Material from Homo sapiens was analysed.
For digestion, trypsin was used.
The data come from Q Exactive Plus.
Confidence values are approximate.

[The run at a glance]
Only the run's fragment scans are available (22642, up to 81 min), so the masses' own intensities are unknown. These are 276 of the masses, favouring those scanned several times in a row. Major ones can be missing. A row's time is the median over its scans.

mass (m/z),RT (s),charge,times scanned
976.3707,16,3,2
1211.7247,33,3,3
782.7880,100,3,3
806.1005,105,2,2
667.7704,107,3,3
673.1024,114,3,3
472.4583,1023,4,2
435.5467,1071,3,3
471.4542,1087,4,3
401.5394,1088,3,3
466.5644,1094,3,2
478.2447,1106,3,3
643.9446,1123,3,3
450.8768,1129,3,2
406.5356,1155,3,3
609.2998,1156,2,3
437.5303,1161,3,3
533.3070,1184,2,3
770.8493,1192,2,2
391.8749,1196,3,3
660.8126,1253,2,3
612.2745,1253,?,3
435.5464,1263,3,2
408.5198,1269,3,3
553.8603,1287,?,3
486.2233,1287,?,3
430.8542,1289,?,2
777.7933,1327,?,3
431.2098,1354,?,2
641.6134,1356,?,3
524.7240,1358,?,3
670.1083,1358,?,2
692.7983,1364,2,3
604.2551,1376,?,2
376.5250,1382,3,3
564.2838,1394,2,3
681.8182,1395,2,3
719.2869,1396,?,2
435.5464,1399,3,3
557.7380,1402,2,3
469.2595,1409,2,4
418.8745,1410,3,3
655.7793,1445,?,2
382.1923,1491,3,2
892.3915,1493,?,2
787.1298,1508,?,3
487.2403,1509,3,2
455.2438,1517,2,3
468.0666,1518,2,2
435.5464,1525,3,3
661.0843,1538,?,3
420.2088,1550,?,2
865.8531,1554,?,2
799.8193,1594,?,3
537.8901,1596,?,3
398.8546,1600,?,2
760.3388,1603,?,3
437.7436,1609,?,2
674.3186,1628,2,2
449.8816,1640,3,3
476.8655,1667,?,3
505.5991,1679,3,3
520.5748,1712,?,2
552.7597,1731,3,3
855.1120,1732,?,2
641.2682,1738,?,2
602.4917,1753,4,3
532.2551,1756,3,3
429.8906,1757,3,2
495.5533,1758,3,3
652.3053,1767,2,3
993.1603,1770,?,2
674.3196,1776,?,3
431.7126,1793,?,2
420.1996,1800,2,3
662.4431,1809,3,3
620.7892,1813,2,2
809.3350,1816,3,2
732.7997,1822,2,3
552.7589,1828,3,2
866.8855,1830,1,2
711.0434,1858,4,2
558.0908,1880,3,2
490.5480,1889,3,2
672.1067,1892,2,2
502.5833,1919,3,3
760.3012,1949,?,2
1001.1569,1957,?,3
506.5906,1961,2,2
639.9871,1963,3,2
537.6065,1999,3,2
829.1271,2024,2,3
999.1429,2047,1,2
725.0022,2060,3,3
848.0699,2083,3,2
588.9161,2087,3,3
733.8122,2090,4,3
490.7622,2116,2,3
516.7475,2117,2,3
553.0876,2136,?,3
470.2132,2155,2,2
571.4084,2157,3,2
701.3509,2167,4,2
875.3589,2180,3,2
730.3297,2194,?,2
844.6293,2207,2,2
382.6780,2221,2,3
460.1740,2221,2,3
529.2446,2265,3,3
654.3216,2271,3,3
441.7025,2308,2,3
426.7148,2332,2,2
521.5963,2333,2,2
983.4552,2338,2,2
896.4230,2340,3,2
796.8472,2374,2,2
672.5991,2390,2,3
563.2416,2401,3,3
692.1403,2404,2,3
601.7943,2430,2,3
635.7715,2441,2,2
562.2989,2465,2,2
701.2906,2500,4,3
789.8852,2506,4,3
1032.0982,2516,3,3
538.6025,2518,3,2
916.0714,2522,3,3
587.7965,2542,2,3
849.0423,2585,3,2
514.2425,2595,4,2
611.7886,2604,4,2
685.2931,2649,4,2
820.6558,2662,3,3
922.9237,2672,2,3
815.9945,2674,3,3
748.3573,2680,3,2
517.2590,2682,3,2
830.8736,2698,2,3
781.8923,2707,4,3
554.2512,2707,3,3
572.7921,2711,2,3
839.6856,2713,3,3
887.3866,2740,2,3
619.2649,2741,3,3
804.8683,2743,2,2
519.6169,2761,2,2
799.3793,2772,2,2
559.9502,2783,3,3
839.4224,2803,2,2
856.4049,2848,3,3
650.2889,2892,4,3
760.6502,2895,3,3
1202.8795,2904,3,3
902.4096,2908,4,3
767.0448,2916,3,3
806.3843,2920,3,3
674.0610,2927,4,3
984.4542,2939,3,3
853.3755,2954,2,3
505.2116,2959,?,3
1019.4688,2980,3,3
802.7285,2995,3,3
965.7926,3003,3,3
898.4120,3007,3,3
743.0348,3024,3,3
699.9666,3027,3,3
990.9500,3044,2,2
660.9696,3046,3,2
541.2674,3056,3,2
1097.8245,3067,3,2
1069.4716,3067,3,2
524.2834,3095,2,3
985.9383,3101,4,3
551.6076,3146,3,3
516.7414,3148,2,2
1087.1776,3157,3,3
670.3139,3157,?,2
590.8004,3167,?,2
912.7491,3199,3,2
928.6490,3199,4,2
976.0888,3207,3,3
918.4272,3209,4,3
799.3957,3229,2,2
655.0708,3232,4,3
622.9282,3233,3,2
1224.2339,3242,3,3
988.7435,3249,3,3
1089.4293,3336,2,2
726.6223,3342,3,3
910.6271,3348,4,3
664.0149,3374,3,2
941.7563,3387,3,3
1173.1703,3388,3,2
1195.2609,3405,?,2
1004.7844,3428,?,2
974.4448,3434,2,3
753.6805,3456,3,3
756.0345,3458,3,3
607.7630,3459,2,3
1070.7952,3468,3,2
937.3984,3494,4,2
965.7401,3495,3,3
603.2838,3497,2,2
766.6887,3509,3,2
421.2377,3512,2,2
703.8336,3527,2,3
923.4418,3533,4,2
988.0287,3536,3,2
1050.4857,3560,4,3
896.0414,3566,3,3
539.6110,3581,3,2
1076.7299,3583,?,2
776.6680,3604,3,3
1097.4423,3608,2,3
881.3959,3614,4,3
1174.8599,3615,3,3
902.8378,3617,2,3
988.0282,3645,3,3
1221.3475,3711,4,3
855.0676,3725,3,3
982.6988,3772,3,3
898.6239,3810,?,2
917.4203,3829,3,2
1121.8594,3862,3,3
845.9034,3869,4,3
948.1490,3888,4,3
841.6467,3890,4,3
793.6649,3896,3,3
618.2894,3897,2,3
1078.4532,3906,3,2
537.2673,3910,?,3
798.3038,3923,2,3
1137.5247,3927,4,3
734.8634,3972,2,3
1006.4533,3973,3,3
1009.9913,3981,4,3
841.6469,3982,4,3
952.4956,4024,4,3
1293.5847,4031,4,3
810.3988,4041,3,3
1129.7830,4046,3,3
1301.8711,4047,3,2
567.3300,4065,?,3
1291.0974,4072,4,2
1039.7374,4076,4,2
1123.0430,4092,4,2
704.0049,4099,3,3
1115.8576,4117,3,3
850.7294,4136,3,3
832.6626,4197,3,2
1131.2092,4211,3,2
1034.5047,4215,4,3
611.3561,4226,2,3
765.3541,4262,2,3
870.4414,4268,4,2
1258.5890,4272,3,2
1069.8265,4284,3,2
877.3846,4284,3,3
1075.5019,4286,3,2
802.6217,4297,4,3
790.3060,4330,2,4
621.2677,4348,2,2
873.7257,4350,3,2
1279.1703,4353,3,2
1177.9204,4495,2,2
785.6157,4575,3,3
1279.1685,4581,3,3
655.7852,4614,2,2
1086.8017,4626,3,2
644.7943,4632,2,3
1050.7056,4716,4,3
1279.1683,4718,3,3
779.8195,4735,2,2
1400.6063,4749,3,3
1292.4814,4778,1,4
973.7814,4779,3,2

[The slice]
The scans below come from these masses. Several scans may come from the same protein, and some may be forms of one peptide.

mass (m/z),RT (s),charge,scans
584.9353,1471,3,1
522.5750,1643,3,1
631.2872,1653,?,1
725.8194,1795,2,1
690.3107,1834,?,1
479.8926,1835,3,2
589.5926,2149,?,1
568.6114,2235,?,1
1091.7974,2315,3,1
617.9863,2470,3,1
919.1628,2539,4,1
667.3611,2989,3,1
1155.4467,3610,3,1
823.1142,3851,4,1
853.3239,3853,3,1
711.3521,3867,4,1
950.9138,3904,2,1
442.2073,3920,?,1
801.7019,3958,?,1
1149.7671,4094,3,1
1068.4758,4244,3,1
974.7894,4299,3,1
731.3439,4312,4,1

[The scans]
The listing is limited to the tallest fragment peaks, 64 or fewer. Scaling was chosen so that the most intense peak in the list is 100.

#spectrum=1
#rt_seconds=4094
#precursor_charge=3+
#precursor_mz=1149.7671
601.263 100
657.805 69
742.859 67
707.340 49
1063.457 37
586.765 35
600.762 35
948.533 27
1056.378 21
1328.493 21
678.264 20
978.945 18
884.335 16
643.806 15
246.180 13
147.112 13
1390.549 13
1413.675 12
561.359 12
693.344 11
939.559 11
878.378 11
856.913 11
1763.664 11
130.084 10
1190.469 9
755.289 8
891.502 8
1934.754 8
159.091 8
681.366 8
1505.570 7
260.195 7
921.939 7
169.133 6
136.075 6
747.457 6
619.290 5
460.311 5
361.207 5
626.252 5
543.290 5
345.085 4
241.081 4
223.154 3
Sequence: [Gln->pyro-Glu]-QDRENEEGDTGNWYS[Phospho]S[Phospho]DEDEGGSSVTSILK
Probability correct: 0.35
Other contenders: [Gln->pyro-Glu]-QDRENEEGDTGNWY[Phospho]SS[Phospho]DEDEGGSSVTSILK [0.25]; [Gln->pyro-Glu]-QDRENEEGDTGNWY[Phospho]S[Phospho]SDEDEGGSSVTSILK [0.25]; other [0.15]
Assignments for the first candidate:
mz,ion
130.08,y1-17
136.08,imm. Y
147.11,y1
159.09,imm. W
260.20,y2
460.31,y4
561.36,y5
626.25,b5
747.46,y7
755.29,b6
884.34,b7
891.50,y9
948.53,y10
1056.38,b9
1328.49,b12

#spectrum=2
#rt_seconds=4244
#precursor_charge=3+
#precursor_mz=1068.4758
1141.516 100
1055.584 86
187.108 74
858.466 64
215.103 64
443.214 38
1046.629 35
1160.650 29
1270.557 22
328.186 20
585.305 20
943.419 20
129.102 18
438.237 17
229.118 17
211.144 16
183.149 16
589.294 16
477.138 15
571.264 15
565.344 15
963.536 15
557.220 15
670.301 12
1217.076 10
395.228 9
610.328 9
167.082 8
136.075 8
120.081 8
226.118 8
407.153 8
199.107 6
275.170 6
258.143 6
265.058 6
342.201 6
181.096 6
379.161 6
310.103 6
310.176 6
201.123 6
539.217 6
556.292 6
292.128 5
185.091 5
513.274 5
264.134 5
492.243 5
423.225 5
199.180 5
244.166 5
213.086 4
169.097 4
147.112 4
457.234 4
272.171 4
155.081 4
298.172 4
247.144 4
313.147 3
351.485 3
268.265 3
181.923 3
Sequence: DVLDIEQFS[Phospho]T[Phospho]VKGVELEPTDQDFYQK
Probability correct: 0.90
Assignments:
mz,ion
120.08,imm. F
129.10,y1-18
136.08,imm. Y
147.11,y1
181.10,PT-18 internal
187.11,a2
199.11,PT internal
201.12,LD-28 internal
215.10,b2
229.12,LD internal
258.14,y2-17
264.13,YQ-28 internal
275.17,y2
292.13,YQ internal
310.18,b3-18
328.19,b3
342.20,LDI internal
438.24,y3
443.21,b4
556.29,b5
557.22,PTDQD internal
571.26,y9^2
585.31,y4
943.42,y7
1141.52,y9
1270.56,y10

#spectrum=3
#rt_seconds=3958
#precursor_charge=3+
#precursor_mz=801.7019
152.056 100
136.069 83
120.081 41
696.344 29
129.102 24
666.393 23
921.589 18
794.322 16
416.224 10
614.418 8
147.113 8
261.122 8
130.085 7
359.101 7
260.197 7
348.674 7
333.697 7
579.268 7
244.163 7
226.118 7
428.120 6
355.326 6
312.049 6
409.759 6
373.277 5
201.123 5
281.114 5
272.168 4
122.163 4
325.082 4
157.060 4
Sequence: YPS[Phospho]C[Carbamidomethyl]ESVTDEYAGHLIQILK
Probability correct: 0.35
Other contenders: YPSC[Carbamidomethyl]ES[Phospho]VTDEYAGHLIQILK [0.25]; YPSC[Carbamidomethyl]ESVT[Phospho]DEYAGHLIQILK [0.10]; YPSC[Carbamidomethyl]ESVTDEY[Phospho]AGHLIQILK [0.10]; other [0.20]
Assignments for the first candidate:
mz,ion
129.10,y1-18
130.09,y1-17
147.11,y1
260.20,y2
261.12,b2
373.28,y3
428.12,b3
614.42,y5
921.59,y8

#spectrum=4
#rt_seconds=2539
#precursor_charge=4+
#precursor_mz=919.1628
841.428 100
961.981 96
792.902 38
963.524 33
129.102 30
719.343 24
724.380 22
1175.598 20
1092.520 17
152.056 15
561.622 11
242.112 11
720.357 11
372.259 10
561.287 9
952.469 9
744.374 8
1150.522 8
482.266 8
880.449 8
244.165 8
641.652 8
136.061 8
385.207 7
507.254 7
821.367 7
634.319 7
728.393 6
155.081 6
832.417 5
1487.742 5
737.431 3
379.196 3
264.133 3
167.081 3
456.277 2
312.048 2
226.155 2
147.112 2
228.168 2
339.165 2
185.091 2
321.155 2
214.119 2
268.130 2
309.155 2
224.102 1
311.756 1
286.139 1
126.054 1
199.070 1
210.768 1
Sequence: KYSS[Phospho]SVSEQDSGLDGMPGSPPPSQPDPEHLDKPK
Probability correct: 0.35
Other contenders: KYSSS[Phospho]VSEQDSGLDGMPGSPPPSQPDPEHLDKPK [0.30]; KYSSSVSEQDS[Phospho]GLDGMPGSPPPSQPDPEHLDKPK [0.10]; KYSSSVS[Phospho]EQDSGLDGMPGSPPPSQPDPEHLDKPK [0.10]; other [0.15]
Assignments for the first candidate:
mz,ion
129.10,y1-18
147.11,y1
155.08,PG internal
167.08,SP-18 internal
185.09,SP internal
224.10,PGS-18 internal
226.16,y2-18
242.11,PGS internal
244.17,y2
268.13,b5-98^2
286.14,GLD internal
339.17,PGSP internal
372.26,y3
379.20,b3
482.27,y8^2
507.25,PPPSQ internal
561.29,y15^3
561.62,y15^3 iso1
634.32,b6-98
641.65,y18^3
737.43,y6
744.37,y13^2
792.90,y14^2
832.42,y15-18^2
841.43,y15^2
961.98,y18^2
963.52,y8
1175.60,y10
1487.74,y13

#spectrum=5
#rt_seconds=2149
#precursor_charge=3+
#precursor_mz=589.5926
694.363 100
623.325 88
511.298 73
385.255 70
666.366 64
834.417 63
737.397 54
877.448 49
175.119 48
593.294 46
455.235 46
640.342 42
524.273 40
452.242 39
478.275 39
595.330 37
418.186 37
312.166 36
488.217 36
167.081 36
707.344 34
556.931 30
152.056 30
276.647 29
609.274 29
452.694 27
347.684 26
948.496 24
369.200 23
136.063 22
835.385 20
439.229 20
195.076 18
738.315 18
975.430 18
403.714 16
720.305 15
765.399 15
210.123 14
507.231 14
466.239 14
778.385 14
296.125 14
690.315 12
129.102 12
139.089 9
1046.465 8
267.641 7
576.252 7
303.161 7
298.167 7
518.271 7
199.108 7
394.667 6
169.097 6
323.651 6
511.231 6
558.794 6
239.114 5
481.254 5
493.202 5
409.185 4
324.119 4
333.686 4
Sequence: GRGPSPAAAS[Phospho]PEGS[Phospho]PLR
Probability correct: 0.99
Assignments:
mz,ion
169.10,PA internal
175.12,y1
267.64,b6-18^2
276.65,b6^2
303.16,b7-18^2
312.17,b7^2
347.68,b8^2
369.20,y7-98^2
385.26,y3
409.19,y7-18^2
418.19,y7^2
455.24,b5
466.24,b11-98^2
488.22,y9-98^2
511.30,y5-98
556.93,p-98^3
595.33,a7
609.27,y5
623.33,b7
640.34,y6-98
666.37,a8
694.36,b8
720.31,y6-18
737.40,y7-98
738.32,y6
765.40,b9
834.42,b10-98
975.43,y9-98
1046.47,y10-98

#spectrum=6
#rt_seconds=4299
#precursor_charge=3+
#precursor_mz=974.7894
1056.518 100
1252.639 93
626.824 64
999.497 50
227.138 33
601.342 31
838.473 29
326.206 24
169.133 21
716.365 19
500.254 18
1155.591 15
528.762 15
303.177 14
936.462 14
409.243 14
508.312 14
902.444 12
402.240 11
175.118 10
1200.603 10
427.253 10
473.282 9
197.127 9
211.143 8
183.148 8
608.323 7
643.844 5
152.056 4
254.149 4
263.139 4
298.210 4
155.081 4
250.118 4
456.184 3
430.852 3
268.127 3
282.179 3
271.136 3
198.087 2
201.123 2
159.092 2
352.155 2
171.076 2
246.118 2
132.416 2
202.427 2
Sequence: [Acetyl]-ALVTVSRS[Phospho]PPGS[Phospho]GASTPVGPWDQAVQR
Probability correct: 0.30
Other contenders: [Acetyl]-ALVTVSRS[Phospho]PPGSGAST[Phospho]PVGPWDQAVQR [0.25]; [Acetyl]-ALVTVSRS[Phospho]PPGSGAS[Phospho]TPVGPWDQAVQR [0.20]; [Acetyl]-ALVTVS[Phospho]RSPPGS[Phospho]GASTPVGPWDQAVQR [0.10]; other [0.15]
Assignments for the first candidate:
mz,ion
155.08,PG internal
159.09,imm. W
169.13,PV-28 internal
175.12,y1
197.13,PV internal
201.12,VT internal
227.14,b2
254.15,PVG internal
298.21,a3
303.18,y2
326.21,b3
409.24,b4-18
427.25,b4
456.18,GPWD internal
473.28,y4
500.25,y8^2
508.31,b5-18
528.76,y9^2
601.34,y5
626.82,y11^2
716.37,y6
838.47,b8-98
902.44,y7
999.50,y8
1056.52,y9
1155.59,y10
1252.64,y11

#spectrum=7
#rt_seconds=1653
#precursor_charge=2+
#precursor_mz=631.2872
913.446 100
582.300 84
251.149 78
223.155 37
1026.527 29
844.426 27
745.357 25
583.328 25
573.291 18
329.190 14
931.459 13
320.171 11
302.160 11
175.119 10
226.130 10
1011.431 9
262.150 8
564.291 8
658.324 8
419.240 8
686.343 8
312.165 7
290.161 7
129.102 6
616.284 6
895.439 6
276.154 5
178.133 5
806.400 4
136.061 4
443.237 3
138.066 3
Sequence: HLS[Phospho]VSSQNPGR
Probability correct: 0.99
Assignments:
mz,ion
175.12,y1
223.16,a2
251.15,b2
312.17,y3-17
320.17,b3-98
329.19,y3
419.24,b4-98
443.24,y4
582.30,p-98^2
658.32,y6
745.36,y7
844.43,y8
913.45,y9-98
1011.43,y9
1026.53,y10-98

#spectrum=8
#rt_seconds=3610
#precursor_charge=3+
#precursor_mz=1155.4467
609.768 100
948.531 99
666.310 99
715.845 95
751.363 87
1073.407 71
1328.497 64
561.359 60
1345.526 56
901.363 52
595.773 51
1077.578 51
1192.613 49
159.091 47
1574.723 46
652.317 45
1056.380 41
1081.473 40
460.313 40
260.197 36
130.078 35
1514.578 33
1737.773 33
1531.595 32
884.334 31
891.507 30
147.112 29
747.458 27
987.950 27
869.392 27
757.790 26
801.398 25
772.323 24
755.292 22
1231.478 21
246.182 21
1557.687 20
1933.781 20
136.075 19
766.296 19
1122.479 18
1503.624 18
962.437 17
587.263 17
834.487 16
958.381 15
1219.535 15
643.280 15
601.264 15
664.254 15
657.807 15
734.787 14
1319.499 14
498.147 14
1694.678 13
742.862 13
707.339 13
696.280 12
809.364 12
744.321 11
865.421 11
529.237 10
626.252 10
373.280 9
Sequence: QDRENEEGDTGNWYS[Phospho]S[Phospho]DEDEGGSSVTSILK
Probability correct: 0.75
Other contenders: QDRENEEGDTGNWY[Phospho]SS[Phospho]DEDEGGSSVTSILK [0.15]; QDRENEEGDTGNWY[Phospho]S[Phospho]SDEDEGGSSVTSILK [0.10]
Assignments for the first candidate:
mz,ion
136.08,imm. Y
147.11,y1
159.09,imm. W
260.20,y2
373.28,y3
460.31,y4
529.24,b4
561.36,y5
626.25,b5-17
643.28,b5
652.32,y13-18^2
664.25,b12-18^2
744.32,a6
747.46,y7
755.29,b6-17
757.79,b13-17^2
766.30,b13^2
772.32,b6
834.49,y8
884.33,b7-17
891.51,y9
901.36,b7
948.53,y10
958.38,b8
1056.38,b9-17
1073.41,b9
1077.58,y11
1192.61,y12
1231.48,b11
1328.50,b12-17
1345.53,b12
1514.58,b13-17
1531.60,b13
1694.68,b14

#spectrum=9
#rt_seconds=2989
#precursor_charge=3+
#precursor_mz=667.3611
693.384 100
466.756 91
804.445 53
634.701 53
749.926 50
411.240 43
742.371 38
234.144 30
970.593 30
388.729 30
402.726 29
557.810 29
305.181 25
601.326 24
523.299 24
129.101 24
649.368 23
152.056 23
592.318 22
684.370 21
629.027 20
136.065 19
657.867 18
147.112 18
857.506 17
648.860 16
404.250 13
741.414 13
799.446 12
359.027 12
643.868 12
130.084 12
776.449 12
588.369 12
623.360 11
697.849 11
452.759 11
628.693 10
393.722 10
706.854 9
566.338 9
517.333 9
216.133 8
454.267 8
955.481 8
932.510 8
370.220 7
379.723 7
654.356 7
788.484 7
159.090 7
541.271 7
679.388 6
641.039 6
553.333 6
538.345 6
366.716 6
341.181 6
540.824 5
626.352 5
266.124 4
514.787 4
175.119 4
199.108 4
Sequence: GGVRPVTHQLS[Phospho]SLALVASK
Probability correct: 0.95
Assignments:
mz,ion
129.10,y1-18
130.08,y1-17
147.11,y1
216.13,y2-18
234.14,y2
266.12,HQ internal
305.18,y3
370.22,b4
393.72,b8-18^2
402.73,b8^2
404.25,y4
466.76,b9^2
514.79,b10-17^2
517.33,y5
523.30,b10^2
538.35,a6
557.81,b11-98^2
566.34,b6
588.37,y6
601.33,b12-98^2
634.70,p-98^3
657.87,b13-98^2
693.38,b14-98^2
697.85,b13-18^2
706.85,b13^2
742.37,b14^2
749.93,b15-98^2
776.45,a8
788.48,y8
804.45,b8
857.51,y9-98
932.51,b9
955.48,y9
970.59,y10-98

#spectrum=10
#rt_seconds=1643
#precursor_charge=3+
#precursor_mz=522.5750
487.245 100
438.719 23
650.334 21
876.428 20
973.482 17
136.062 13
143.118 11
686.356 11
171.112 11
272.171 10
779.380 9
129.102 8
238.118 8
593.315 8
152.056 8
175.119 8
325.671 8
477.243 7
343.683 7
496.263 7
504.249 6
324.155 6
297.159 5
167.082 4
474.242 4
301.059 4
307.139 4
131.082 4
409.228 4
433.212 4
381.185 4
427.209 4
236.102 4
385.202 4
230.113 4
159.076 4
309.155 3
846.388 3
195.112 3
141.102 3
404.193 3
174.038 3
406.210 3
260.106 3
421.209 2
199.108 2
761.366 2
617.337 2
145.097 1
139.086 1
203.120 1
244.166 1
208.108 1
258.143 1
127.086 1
Sequence: VASS[Phospho]PAPPEGPSHPR
Probability correct: 0.95
Other contenders: VAS[Phospho]SPAPPEGPSHPR [0.05]
Assignments for the first candidate:
mz,ion
131.08,AS-28 internal
143.12,a2
159.08,AS internal
171.11,b2
175.12,y1
195.11,PP internal
258.14,b3
272.17,y2
297.16,y5^2
324.16,PPE internal
325.67,y6^2
381.19,y7-18^2
409.23,y3
438.72,y8^2
487.25,y9^2
496.26,y4
593.32,y5
650.33,y6
761.37,y7-18
779.38,y7
876.43,y8
973.48,y9

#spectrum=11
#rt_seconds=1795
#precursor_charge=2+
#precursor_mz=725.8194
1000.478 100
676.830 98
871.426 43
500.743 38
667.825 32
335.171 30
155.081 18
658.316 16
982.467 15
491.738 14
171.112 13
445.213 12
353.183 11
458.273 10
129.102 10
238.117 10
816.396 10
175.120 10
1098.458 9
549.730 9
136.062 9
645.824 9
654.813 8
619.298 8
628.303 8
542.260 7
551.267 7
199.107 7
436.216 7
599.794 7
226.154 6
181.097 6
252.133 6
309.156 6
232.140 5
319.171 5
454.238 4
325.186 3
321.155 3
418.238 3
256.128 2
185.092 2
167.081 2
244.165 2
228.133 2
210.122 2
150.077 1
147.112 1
Sequence: PGPTPSGTNVGS[Phospho]SGR
Probability correct: 0.90
Other contenders: PGPTPSGTNVGSS[Phospho]GR [0.10]
Assignments for the first candidate:
mz,ion
155.08,b2
167.08,PS-18 internal
171.11,PT-28 internal
175.12,y1
181.10,PT-18 internal
185.09,PS internal
199.11,PT internal
232.14,y2
238.12,GPT-18 internal
252.13,b3
256.13,GPT internal
319.17,y3
325.19,a4
335.17,b4-18
353.18,b4
445.21,y5-98
500.74,y11-98^2
549.73,y11^2
551.27,y12-98^2
599.79,y13-98^2
628.30,y14-98^2
658.32,y7-98
676.83,p-98^2
816.40,y9-98
1000.48,y11-98
1098.46,y11

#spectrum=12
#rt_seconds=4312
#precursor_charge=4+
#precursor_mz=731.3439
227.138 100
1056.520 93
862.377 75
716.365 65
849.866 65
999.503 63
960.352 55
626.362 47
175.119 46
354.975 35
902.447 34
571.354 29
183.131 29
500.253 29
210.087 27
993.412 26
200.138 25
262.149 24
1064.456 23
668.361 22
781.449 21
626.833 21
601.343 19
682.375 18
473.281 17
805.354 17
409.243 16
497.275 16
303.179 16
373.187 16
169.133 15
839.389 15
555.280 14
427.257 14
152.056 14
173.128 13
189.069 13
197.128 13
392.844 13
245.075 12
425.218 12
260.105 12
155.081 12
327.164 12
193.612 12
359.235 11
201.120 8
Sequence: [Acetyl]-ALVTVSRS[Phospho]PPGSGAST[Phospho]PVGPWDQAVQR
Probability correct: 0.25
Other contenders: [Acetyl]-ALVTVS[Phospho]RS[Phospho]PPGSGASTPVGPWDQAVQR [0.15]; [Acetyl]-ALVTVSRS[Phospho]PPGS[Phospho]GASTPVGPWDQAVQR [0.15]; [Acetyl]-ALVTVSRS[Phospho]PPGSGAS[Phospho]TPVGPWDQAVQR [0.15]; other [0.30]
Assignments for the first candidate:
mz,ion
155.08,PG internal
169.13,PV-28 internal
175.12,y1
197.13,PV internal
227.14,b2
303.18,y2
409.24,b4-18
427.26,b4
473.28,y4
500.25,y8^2
601.34,y5
626.83,y11^2
716.37,y6
902.45,y7
999.50,y8
1056.52,y9

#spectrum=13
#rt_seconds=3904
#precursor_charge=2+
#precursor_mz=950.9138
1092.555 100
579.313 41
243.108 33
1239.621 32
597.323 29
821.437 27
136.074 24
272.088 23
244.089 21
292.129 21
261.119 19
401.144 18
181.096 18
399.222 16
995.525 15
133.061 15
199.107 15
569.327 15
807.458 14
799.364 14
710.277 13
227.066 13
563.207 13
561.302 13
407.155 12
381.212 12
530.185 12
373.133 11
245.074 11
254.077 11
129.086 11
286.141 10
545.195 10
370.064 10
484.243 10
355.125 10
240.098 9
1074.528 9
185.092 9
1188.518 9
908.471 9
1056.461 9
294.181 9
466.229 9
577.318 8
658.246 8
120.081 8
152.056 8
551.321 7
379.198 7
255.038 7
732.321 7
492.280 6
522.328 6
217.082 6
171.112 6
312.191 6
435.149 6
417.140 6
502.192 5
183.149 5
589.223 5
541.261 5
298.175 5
Sequence: SPTPTLPLSTSS[Phospho]FDEQN
Probability correct: 0.40
Other contenders: SPTPTLPLSTS[Phospho]SFDEQN [0.35]; SPTPTLPLS[Phospho]TSSFDEQN [0.15]; SPTPTLPLST[Phospho]SSFDEQN [0.05]
Assignments for the first candidate:
mz,ion
120.08,imm. F
133.06,y1
185.09,b2
243.11,y2-18
244.09,y2-17
261.12,y2
286.14,b3
294.18,PTL-18 internal
298.18,PLS internal
312.19,PTL internal
373.13,y3-17
399.22,PLST internal
466.23,b5-18
484.24,b5
522.33,PTLPL internal
569.33,a6
579.31,b6-18
597.32,b6
807.46,b8
995.53,b10

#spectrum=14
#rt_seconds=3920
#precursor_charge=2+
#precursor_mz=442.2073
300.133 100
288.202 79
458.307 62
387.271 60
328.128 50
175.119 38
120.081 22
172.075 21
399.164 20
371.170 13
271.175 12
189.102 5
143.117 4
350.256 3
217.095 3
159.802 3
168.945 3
Sequence: [Gln->pyro-Glu]-QS[Phospho]FAVLR
Probability correct: 0.99
Assignments:
mz,ion
120.08,imm. F
175.12,y1
271.18,y2-17
288.20,y2
328.13,b3-98
387.27,y3
399.16,b4-98
458.31,y4

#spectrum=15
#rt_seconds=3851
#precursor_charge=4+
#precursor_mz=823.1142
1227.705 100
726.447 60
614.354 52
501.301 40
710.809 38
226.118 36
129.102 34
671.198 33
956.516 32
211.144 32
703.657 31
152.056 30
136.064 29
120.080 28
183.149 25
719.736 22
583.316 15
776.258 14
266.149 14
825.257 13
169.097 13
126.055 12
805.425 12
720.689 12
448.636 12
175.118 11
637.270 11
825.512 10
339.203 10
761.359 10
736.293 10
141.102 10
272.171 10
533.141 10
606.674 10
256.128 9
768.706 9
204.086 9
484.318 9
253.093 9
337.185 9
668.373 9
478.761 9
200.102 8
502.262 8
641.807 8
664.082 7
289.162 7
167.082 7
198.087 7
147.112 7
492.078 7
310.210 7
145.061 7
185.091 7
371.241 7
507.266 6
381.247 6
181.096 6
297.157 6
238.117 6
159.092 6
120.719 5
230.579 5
Sequence: HDS[Phospho]SGS[Phospho]GHS[Phospho]AFEPLVASGVPASFVPKPGSLK
Probability correct: 0.25
Other contenders: HDS[Phospho]S[Phospho]GSGHS[Phospho]AFEPLVASGVPASFVPKPGSLK [0.25]; HDSS[Phospho]GS[Phospho]GHS[Phospho]AFEPLVASGVPASFVPKPGSLK [0.20]; HDS[Phospho]S[Phospho]GS[Phospho]GHSAFEPLVASGVPASFVPKPGSLK [0.15]
Assignments for the first candidate:
mz,ion
120.08,imm. F
129.10,y1-18
147.11,y1
238.12,PAS-18 internal
253.09,b2
256.13,PAS internal
310.21,PLV internal
381.25,PLVA internal
501.30,y5
502.26,PASFV internal
533.14,b10-98^2
606.67,b11-98^2
614.35,y12^2
671.20,b12-98^2
719.74,b13-98^2
726.45,y7
768.71,b13^2
776.26,b14-98^2
825.26,b14^2
825.51,y8
1227.71,y12

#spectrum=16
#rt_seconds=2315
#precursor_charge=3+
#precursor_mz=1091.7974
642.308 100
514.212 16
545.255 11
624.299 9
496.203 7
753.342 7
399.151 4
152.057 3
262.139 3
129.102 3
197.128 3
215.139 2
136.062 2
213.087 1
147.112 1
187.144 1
Sequence: ITETGAVKPTGEC[Carbamidomethyl]SGEQS[Phospho]PDTNYEPPGEDK
Probability correct: 0.35
Other contenders: ITETGAVKPTGEC[Carbamidomethyl]S[Phospho]GEQSPDTNYEPPGEDK [0.05]; ITETGAVKPTGEC[Carbamidomethyl]SGEQSPDT[Phospho]NYEPPGEDK [0.05]; other [0.55]
Assignments for the first candidate:
mz,ion
129.10,y1-18
147.11,y1
187.14,a2
197.13,b2-18
213.09,PD internal
215.14,b2
262.14,y2
399.15,PGED internal
496.20,PPGED internal
545.26,y5
624.30,y6-18
642.31,y6
753.34,y7-18

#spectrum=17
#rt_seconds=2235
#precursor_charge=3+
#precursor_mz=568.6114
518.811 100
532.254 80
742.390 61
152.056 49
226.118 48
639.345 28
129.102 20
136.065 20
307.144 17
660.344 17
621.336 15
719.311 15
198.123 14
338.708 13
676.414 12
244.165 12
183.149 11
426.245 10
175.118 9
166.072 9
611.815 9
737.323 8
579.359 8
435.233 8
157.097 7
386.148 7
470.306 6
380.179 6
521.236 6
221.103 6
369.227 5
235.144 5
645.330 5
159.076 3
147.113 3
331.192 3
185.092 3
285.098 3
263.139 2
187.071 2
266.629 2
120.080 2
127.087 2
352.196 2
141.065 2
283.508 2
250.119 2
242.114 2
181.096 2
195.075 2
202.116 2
Sequence: KS[Phospho]PGSLSPQPLPQC[Carbamidomethyl]K
Probability correct: 0.80
Other contenders: KSPGSLS[Phospho]PQPLPQC[Carbamidomethyl]K [0.10]; KSPGS[Phospho]LSPQPLPQC[Carbamidomethyl]K [0.10]
Assignments for the first candidate:
mz,ion
129.10,y1-18
147.11,y1
198.12,b2-98
242.11,PGS internal
266.63,y4^2
307.14,y2
352.20,b4-98
386.15,PQC[Carbamidomethyl] internal
521.24,b10-18^2
532.25,y4
639.35,b7-98
645.33,y5
719.31,b7-18
737.32,b7
742.39,y6

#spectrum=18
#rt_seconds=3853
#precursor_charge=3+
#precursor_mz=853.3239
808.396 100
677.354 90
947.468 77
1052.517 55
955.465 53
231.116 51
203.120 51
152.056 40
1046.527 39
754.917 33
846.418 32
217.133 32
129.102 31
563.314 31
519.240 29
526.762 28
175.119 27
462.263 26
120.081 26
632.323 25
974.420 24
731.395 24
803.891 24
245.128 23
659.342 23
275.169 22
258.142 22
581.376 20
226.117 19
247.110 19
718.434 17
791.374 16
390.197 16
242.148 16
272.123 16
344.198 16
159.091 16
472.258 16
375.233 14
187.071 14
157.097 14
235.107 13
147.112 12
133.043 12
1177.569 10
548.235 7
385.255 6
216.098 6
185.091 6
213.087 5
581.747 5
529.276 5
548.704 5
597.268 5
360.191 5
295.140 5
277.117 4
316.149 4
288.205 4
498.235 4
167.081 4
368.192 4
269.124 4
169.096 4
Sequence: GVDFES[Phospho]SEDDDDDPFMNTSSLR
Probability correct: 0.55
Other contenders: GVDFESS[Phospho]EDDDDDPFMNTSSLR [0.45]
Assignments for the first candidate:
mz,ion
120.08,imm. F
129.10,a2
157.10,b2
175.12,y1
272.12,b3
288.21,y2
375.23,y3
462.26,y4
526.76,y9^2
548.24,b5
563.31,y5
659.34,y6-18
677.35,y6
791.37,y7-17
808.40,y7
955.47,y8
1052.52,y9

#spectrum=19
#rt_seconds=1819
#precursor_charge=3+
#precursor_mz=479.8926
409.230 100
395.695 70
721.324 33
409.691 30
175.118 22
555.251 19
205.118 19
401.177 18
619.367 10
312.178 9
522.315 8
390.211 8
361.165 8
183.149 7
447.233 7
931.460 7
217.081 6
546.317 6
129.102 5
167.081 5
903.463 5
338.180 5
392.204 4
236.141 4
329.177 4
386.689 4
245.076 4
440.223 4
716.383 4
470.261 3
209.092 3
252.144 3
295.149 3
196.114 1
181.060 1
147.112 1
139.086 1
Sequence: DERPGPS[Phospho]PLPHR
Probability correct: 0.99
Assignments:
mz,ion
175.12,y1
205.12,y3^2
217.08,a2
245.08,b2
295.15,y2-17
312.18,y2
361.17,b7-98^2
392.20,y3-17
401.18,b3
409.23,y3
409.69,b8-98^2
440.22,ERPG internal
447.23,p-98^3
470.26,y9-98^2
522.32,y4
555.25,b5
619.37,y5
721.32,b7-98
931.46,b9-98

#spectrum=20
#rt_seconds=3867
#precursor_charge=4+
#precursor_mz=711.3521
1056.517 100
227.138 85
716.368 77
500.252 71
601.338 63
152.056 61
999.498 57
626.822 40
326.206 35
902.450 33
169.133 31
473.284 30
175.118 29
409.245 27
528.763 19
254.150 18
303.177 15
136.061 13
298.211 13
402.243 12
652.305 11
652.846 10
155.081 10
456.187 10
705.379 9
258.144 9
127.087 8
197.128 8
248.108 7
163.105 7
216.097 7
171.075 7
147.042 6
Sequence: [Acetyl]-ALVTVSRS[Phospho]PPGSGASTPVGPWDQAVQR
Probability correct: 0.65
Other contenders: [Acetyl]-ALVT[Phospho]VSRSPPGSGASTPVGPWDQAVQR [0.10]; [Acetyl]-ALVTVS[Phospho]RSPPGSGASTPVGPWDQAVQR [0.10]
Assignments for the first candidate:
mz,ion
127.09,PG-28 internal
155.08,PG internal
169.13,PV-28 internal
175.12,y1
197.13,PV internal
216.10,SGA internal
227.14,b2
254.15,PVG internal
298.21,a3
303.18,y2
326.21,b3
402.24,y3
409.25,b4-18
456.19,GPWD internal
473.28,y4
500.25,y8^2
528.76,y9^2
601.34,y5
626.82,y11^2
652.31,PVGPWD internal
652.85,b14-98^2
716.37,y6
902.45,y7
999.50,y8
1056.52,y9

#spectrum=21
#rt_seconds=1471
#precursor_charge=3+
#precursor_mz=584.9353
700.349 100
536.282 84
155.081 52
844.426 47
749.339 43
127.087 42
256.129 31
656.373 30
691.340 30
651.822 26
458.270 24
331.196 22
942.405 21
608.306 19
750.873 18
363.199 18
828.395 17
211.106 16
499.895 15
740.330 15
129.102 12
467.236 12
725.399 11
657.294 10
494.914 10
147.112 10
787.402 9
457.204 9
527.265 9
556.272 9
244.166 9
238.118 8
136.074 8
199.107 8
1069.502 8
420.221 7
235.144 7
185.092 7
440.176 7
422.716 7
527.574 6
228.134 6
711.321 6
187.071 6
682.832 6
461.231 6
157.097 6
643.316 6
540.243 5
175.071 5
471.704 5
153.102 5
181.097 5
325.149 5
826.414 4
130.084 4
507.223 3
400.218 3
Sequence: GPTPSGTNVGSSGRS[Phospho]PSK
Probability correct: 0.90
Assignments:
mz,ion
127.09,a2
129.10,y1-18
147.11,y1
155.08,b2
157.10,y3-18^2
175.07,SS internal
181.10,PT-18 internal
185.09,PS internal
199.11,PT internal
228.13,a3
238.12,b3-18
256.13,b3
331.20,y3
400.22,y4-98
422.72,y9-98^2
457.20,PSGTN internal
471.70,y9^2
499.90,y15^3
556.27,PSGTNV internal
608.31,y13-98^2
651.82,y14-98^2
657.29,y13^2
700.35,y15-98^2
711.32,y6
740.33,y15-18^2
749.34,y15^2
750.87,y16-98^2
787.40,y8-98
844.43,y9-98
942.41,y9

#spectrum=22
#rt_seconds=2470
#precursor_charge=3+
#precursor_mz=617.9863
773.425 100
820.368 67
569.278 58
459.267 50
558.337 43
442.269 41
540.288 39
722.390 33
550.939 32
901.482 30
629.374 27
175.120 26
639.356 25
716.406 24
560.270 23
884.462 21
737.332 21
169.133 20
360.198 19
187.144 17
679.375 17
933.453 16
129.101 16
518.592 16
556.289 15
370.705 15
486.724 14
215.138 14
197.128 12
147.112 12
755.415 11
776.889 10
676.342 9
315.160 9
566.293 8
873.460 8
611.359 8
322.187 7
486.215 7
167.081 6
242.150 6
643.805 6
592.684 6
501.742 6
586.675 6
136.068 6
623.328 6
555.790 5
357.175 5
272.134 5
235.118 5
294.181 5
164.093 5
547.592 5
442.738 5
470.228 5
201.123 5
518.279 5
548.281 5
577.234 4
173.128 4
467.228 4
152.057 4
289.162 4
Sequence: SRQS[Phospho]VVTLQGSAVVANR
Probability correct: 0.65
Other contenders: S[Phospho]RQSVVTLQGSAVVANR [0.35]
Assignments for the first candidate:
mz,ion
173.13,VT-28 internal
175.12,y1
187.14,TL-28 internal
197.13,TL-18 internal
201.12,VT internal
215.14,TL internal
242.15,LQ internal
272.13,y2-17
289.16,y2
360.20,y3
370.71,b7-98^2
442.27,VTLQ internal
442.74,y9-17^2
459.27,y4
467.23,b8-18^2
540.29,b5-98
558.34,y5
560.27,b10-17^2
629.37,y6
639.36,b6-98
716.41,y7
737.33,b6
755.42,y8-18
773.43,y8
820.37,b7-18
884.46,y9-17
901.48,y9
933.45,b8-18

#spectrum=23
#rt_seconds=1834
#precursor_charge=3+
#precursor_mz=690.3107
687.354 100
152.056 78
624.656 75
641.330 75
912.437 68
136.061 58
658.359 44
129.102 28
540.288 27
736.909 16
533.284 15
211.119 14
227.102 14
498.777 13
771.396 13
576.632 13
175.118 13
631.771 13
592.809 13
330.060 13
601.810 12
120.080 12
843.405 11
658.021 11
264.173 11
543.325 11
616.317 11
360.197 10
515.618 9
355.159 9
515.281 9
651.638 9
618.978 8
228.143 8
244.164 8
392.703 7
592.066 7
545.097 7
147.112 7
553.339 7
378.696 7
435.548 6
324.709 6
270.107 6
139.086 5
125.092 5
Sequence: ARPSQFPEQSS[Phospho]SAQQNAR
Probability correct: 0.40
Other contenders: ARPSQFPEQSSS[Phospho]AQQNAR [0.30]; ARPSQFPEQS[Phospho]SSAQQNAR [0.20]
Assignments for the first candidate:
mz,ion
120.08,imm. F
175.12,y1
211.12,b2-17
228.14,b2
355.16,PEQ internal
360.20,y3
392.70,b7^2
540.29,b5
616.32,y5
687.35,b6
843.41,y8-98

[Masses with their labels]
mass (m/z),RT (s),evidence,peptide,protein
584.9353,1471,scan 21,GPTPSGTNVGSSGRS[Phospho]PSK,SEC61B
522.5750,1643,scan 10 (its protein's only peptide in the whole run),VASS[Phospho]PAPPEGPSHPR (site uncertain),CIT (rests on one peptide)
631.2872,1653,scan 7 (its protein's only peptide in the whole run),HLS[Phospho]VSSQNPGR,MAP3K3 (rests on one peptide)
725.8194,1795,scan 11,PGPTPSGTNVGS[Phospho]SGR (site uncertain),SEC61B
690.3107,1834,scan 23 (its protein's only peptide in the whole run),ARPSQFPEQSS[Phospho]SAQQNAR (site uncertain),a variant or close relative of KIF2A (rests on one peptide)
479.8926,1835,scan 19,DERPGPS[Phospho]PLPHR,SNRNP70
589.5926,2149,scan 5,GRGPSPAAAS[Phospho]PEGS[Phospho]PLR,GMIP
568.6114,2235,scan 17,KS[Phospho]PGSLSPQPLPQC[Carbamidomethyl]K (site uncertain),MEFV
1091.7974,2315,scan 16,ITETGAVKPTGEC[Carbamidomethyl]SGEQS[Phospho]PDTNYEPPGEDK (only a guess),"CENPF, if the peptide is right"
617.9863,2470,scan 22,SRQS[Phospho]VVTLQGSAVVANR (site uncertain),SSH3
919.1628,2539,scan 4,KYSS[Phospho]SVSEQDSGLDGMPGSPPPSQPDPEHLDKPK (site uncertain),SASH1
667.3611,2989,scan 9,GGVRPVTHQLS[Phospho]SLALVASK,GMIP
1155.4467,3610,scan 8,QDRENEEGDTGNWYS[Phospho]S[Phospho]DEDEGGSSVTSILK (site uncertain),ZC3H4
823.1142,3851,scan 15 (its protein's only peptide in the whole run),HDS[Phospho]SGS[Phospho]GHS[Phospho]AFEPLVASGVPASFVPKPGSLK (site uncertain),POM121C (rests on one peptide)
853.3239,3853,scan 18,GVDFES[Phospho]SEDDDDDPFMNTSSLR (site uncertain),MRE11
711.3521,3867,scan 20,[Acetyl]-ALVTVSRS[Phospho]PPGSGASTPVGPWDQAVQR (site uncertain),SSH3
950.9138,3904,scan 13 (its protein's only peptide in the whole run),SPTPTLPLSTSS[Phospho]FDEQN (site uncertain),PRR11 (rests on one peptide)
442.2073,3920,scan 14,[Gln->pyro-Glu]-QS[Phospho]FAVLR,SSH3
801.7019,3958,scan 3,YPS[Phospho]C[Carbamidomethyl]ESVTDEYAGHLIQILK (only a guess),"AKAP11, if the peptide is right"
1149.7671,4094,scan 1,[Gln->pyro-Glu]-QDRENEEGDTGNWYS[Phospho]S[Phospho]DEDEGGSSVTSILK (site uncertain),ZC3H4
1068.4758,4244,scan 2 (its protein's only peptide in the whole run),DVLDIEQFS[Phospho]T[Phospho]VKGVELEPTDQDFYQK,GRK6 (rests on one peptide)
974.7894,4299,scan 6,[Acetyl]-ALVTVSRS[Phospho]PPGS[Phospho]GASTPVGPWDQAVQR (site uncertain),SSH3
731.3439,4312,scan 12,[Acetyl]-ALVTVSRS[Phospho]PPGSGAST[Phospho]PVGPWDQAVQR (only a guess),"SSH3, if the peptide is right"

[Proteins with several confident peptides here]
- Scans 5 and 9: 2 peptides of GEM-interacting protein (GMIP, Q9P107). These scans cover residues 875-893 and 910-926 of its 970 residues.
- Scans 6, 14, 20 and 22: 3 peptides of Protein phosphatase Slingshot homolog 3 (SSH3, Q8TE77). These scans cover residues 2-28, 36-42 and 599-615 of its 659 residues. Scan 12 may belong here too.
- Scans 11 and 21: 2 peptides of Protein transport protein Sec61 subunit beta (SEC61B, P60468). These scans cover residues 2-20 of its 96 residues.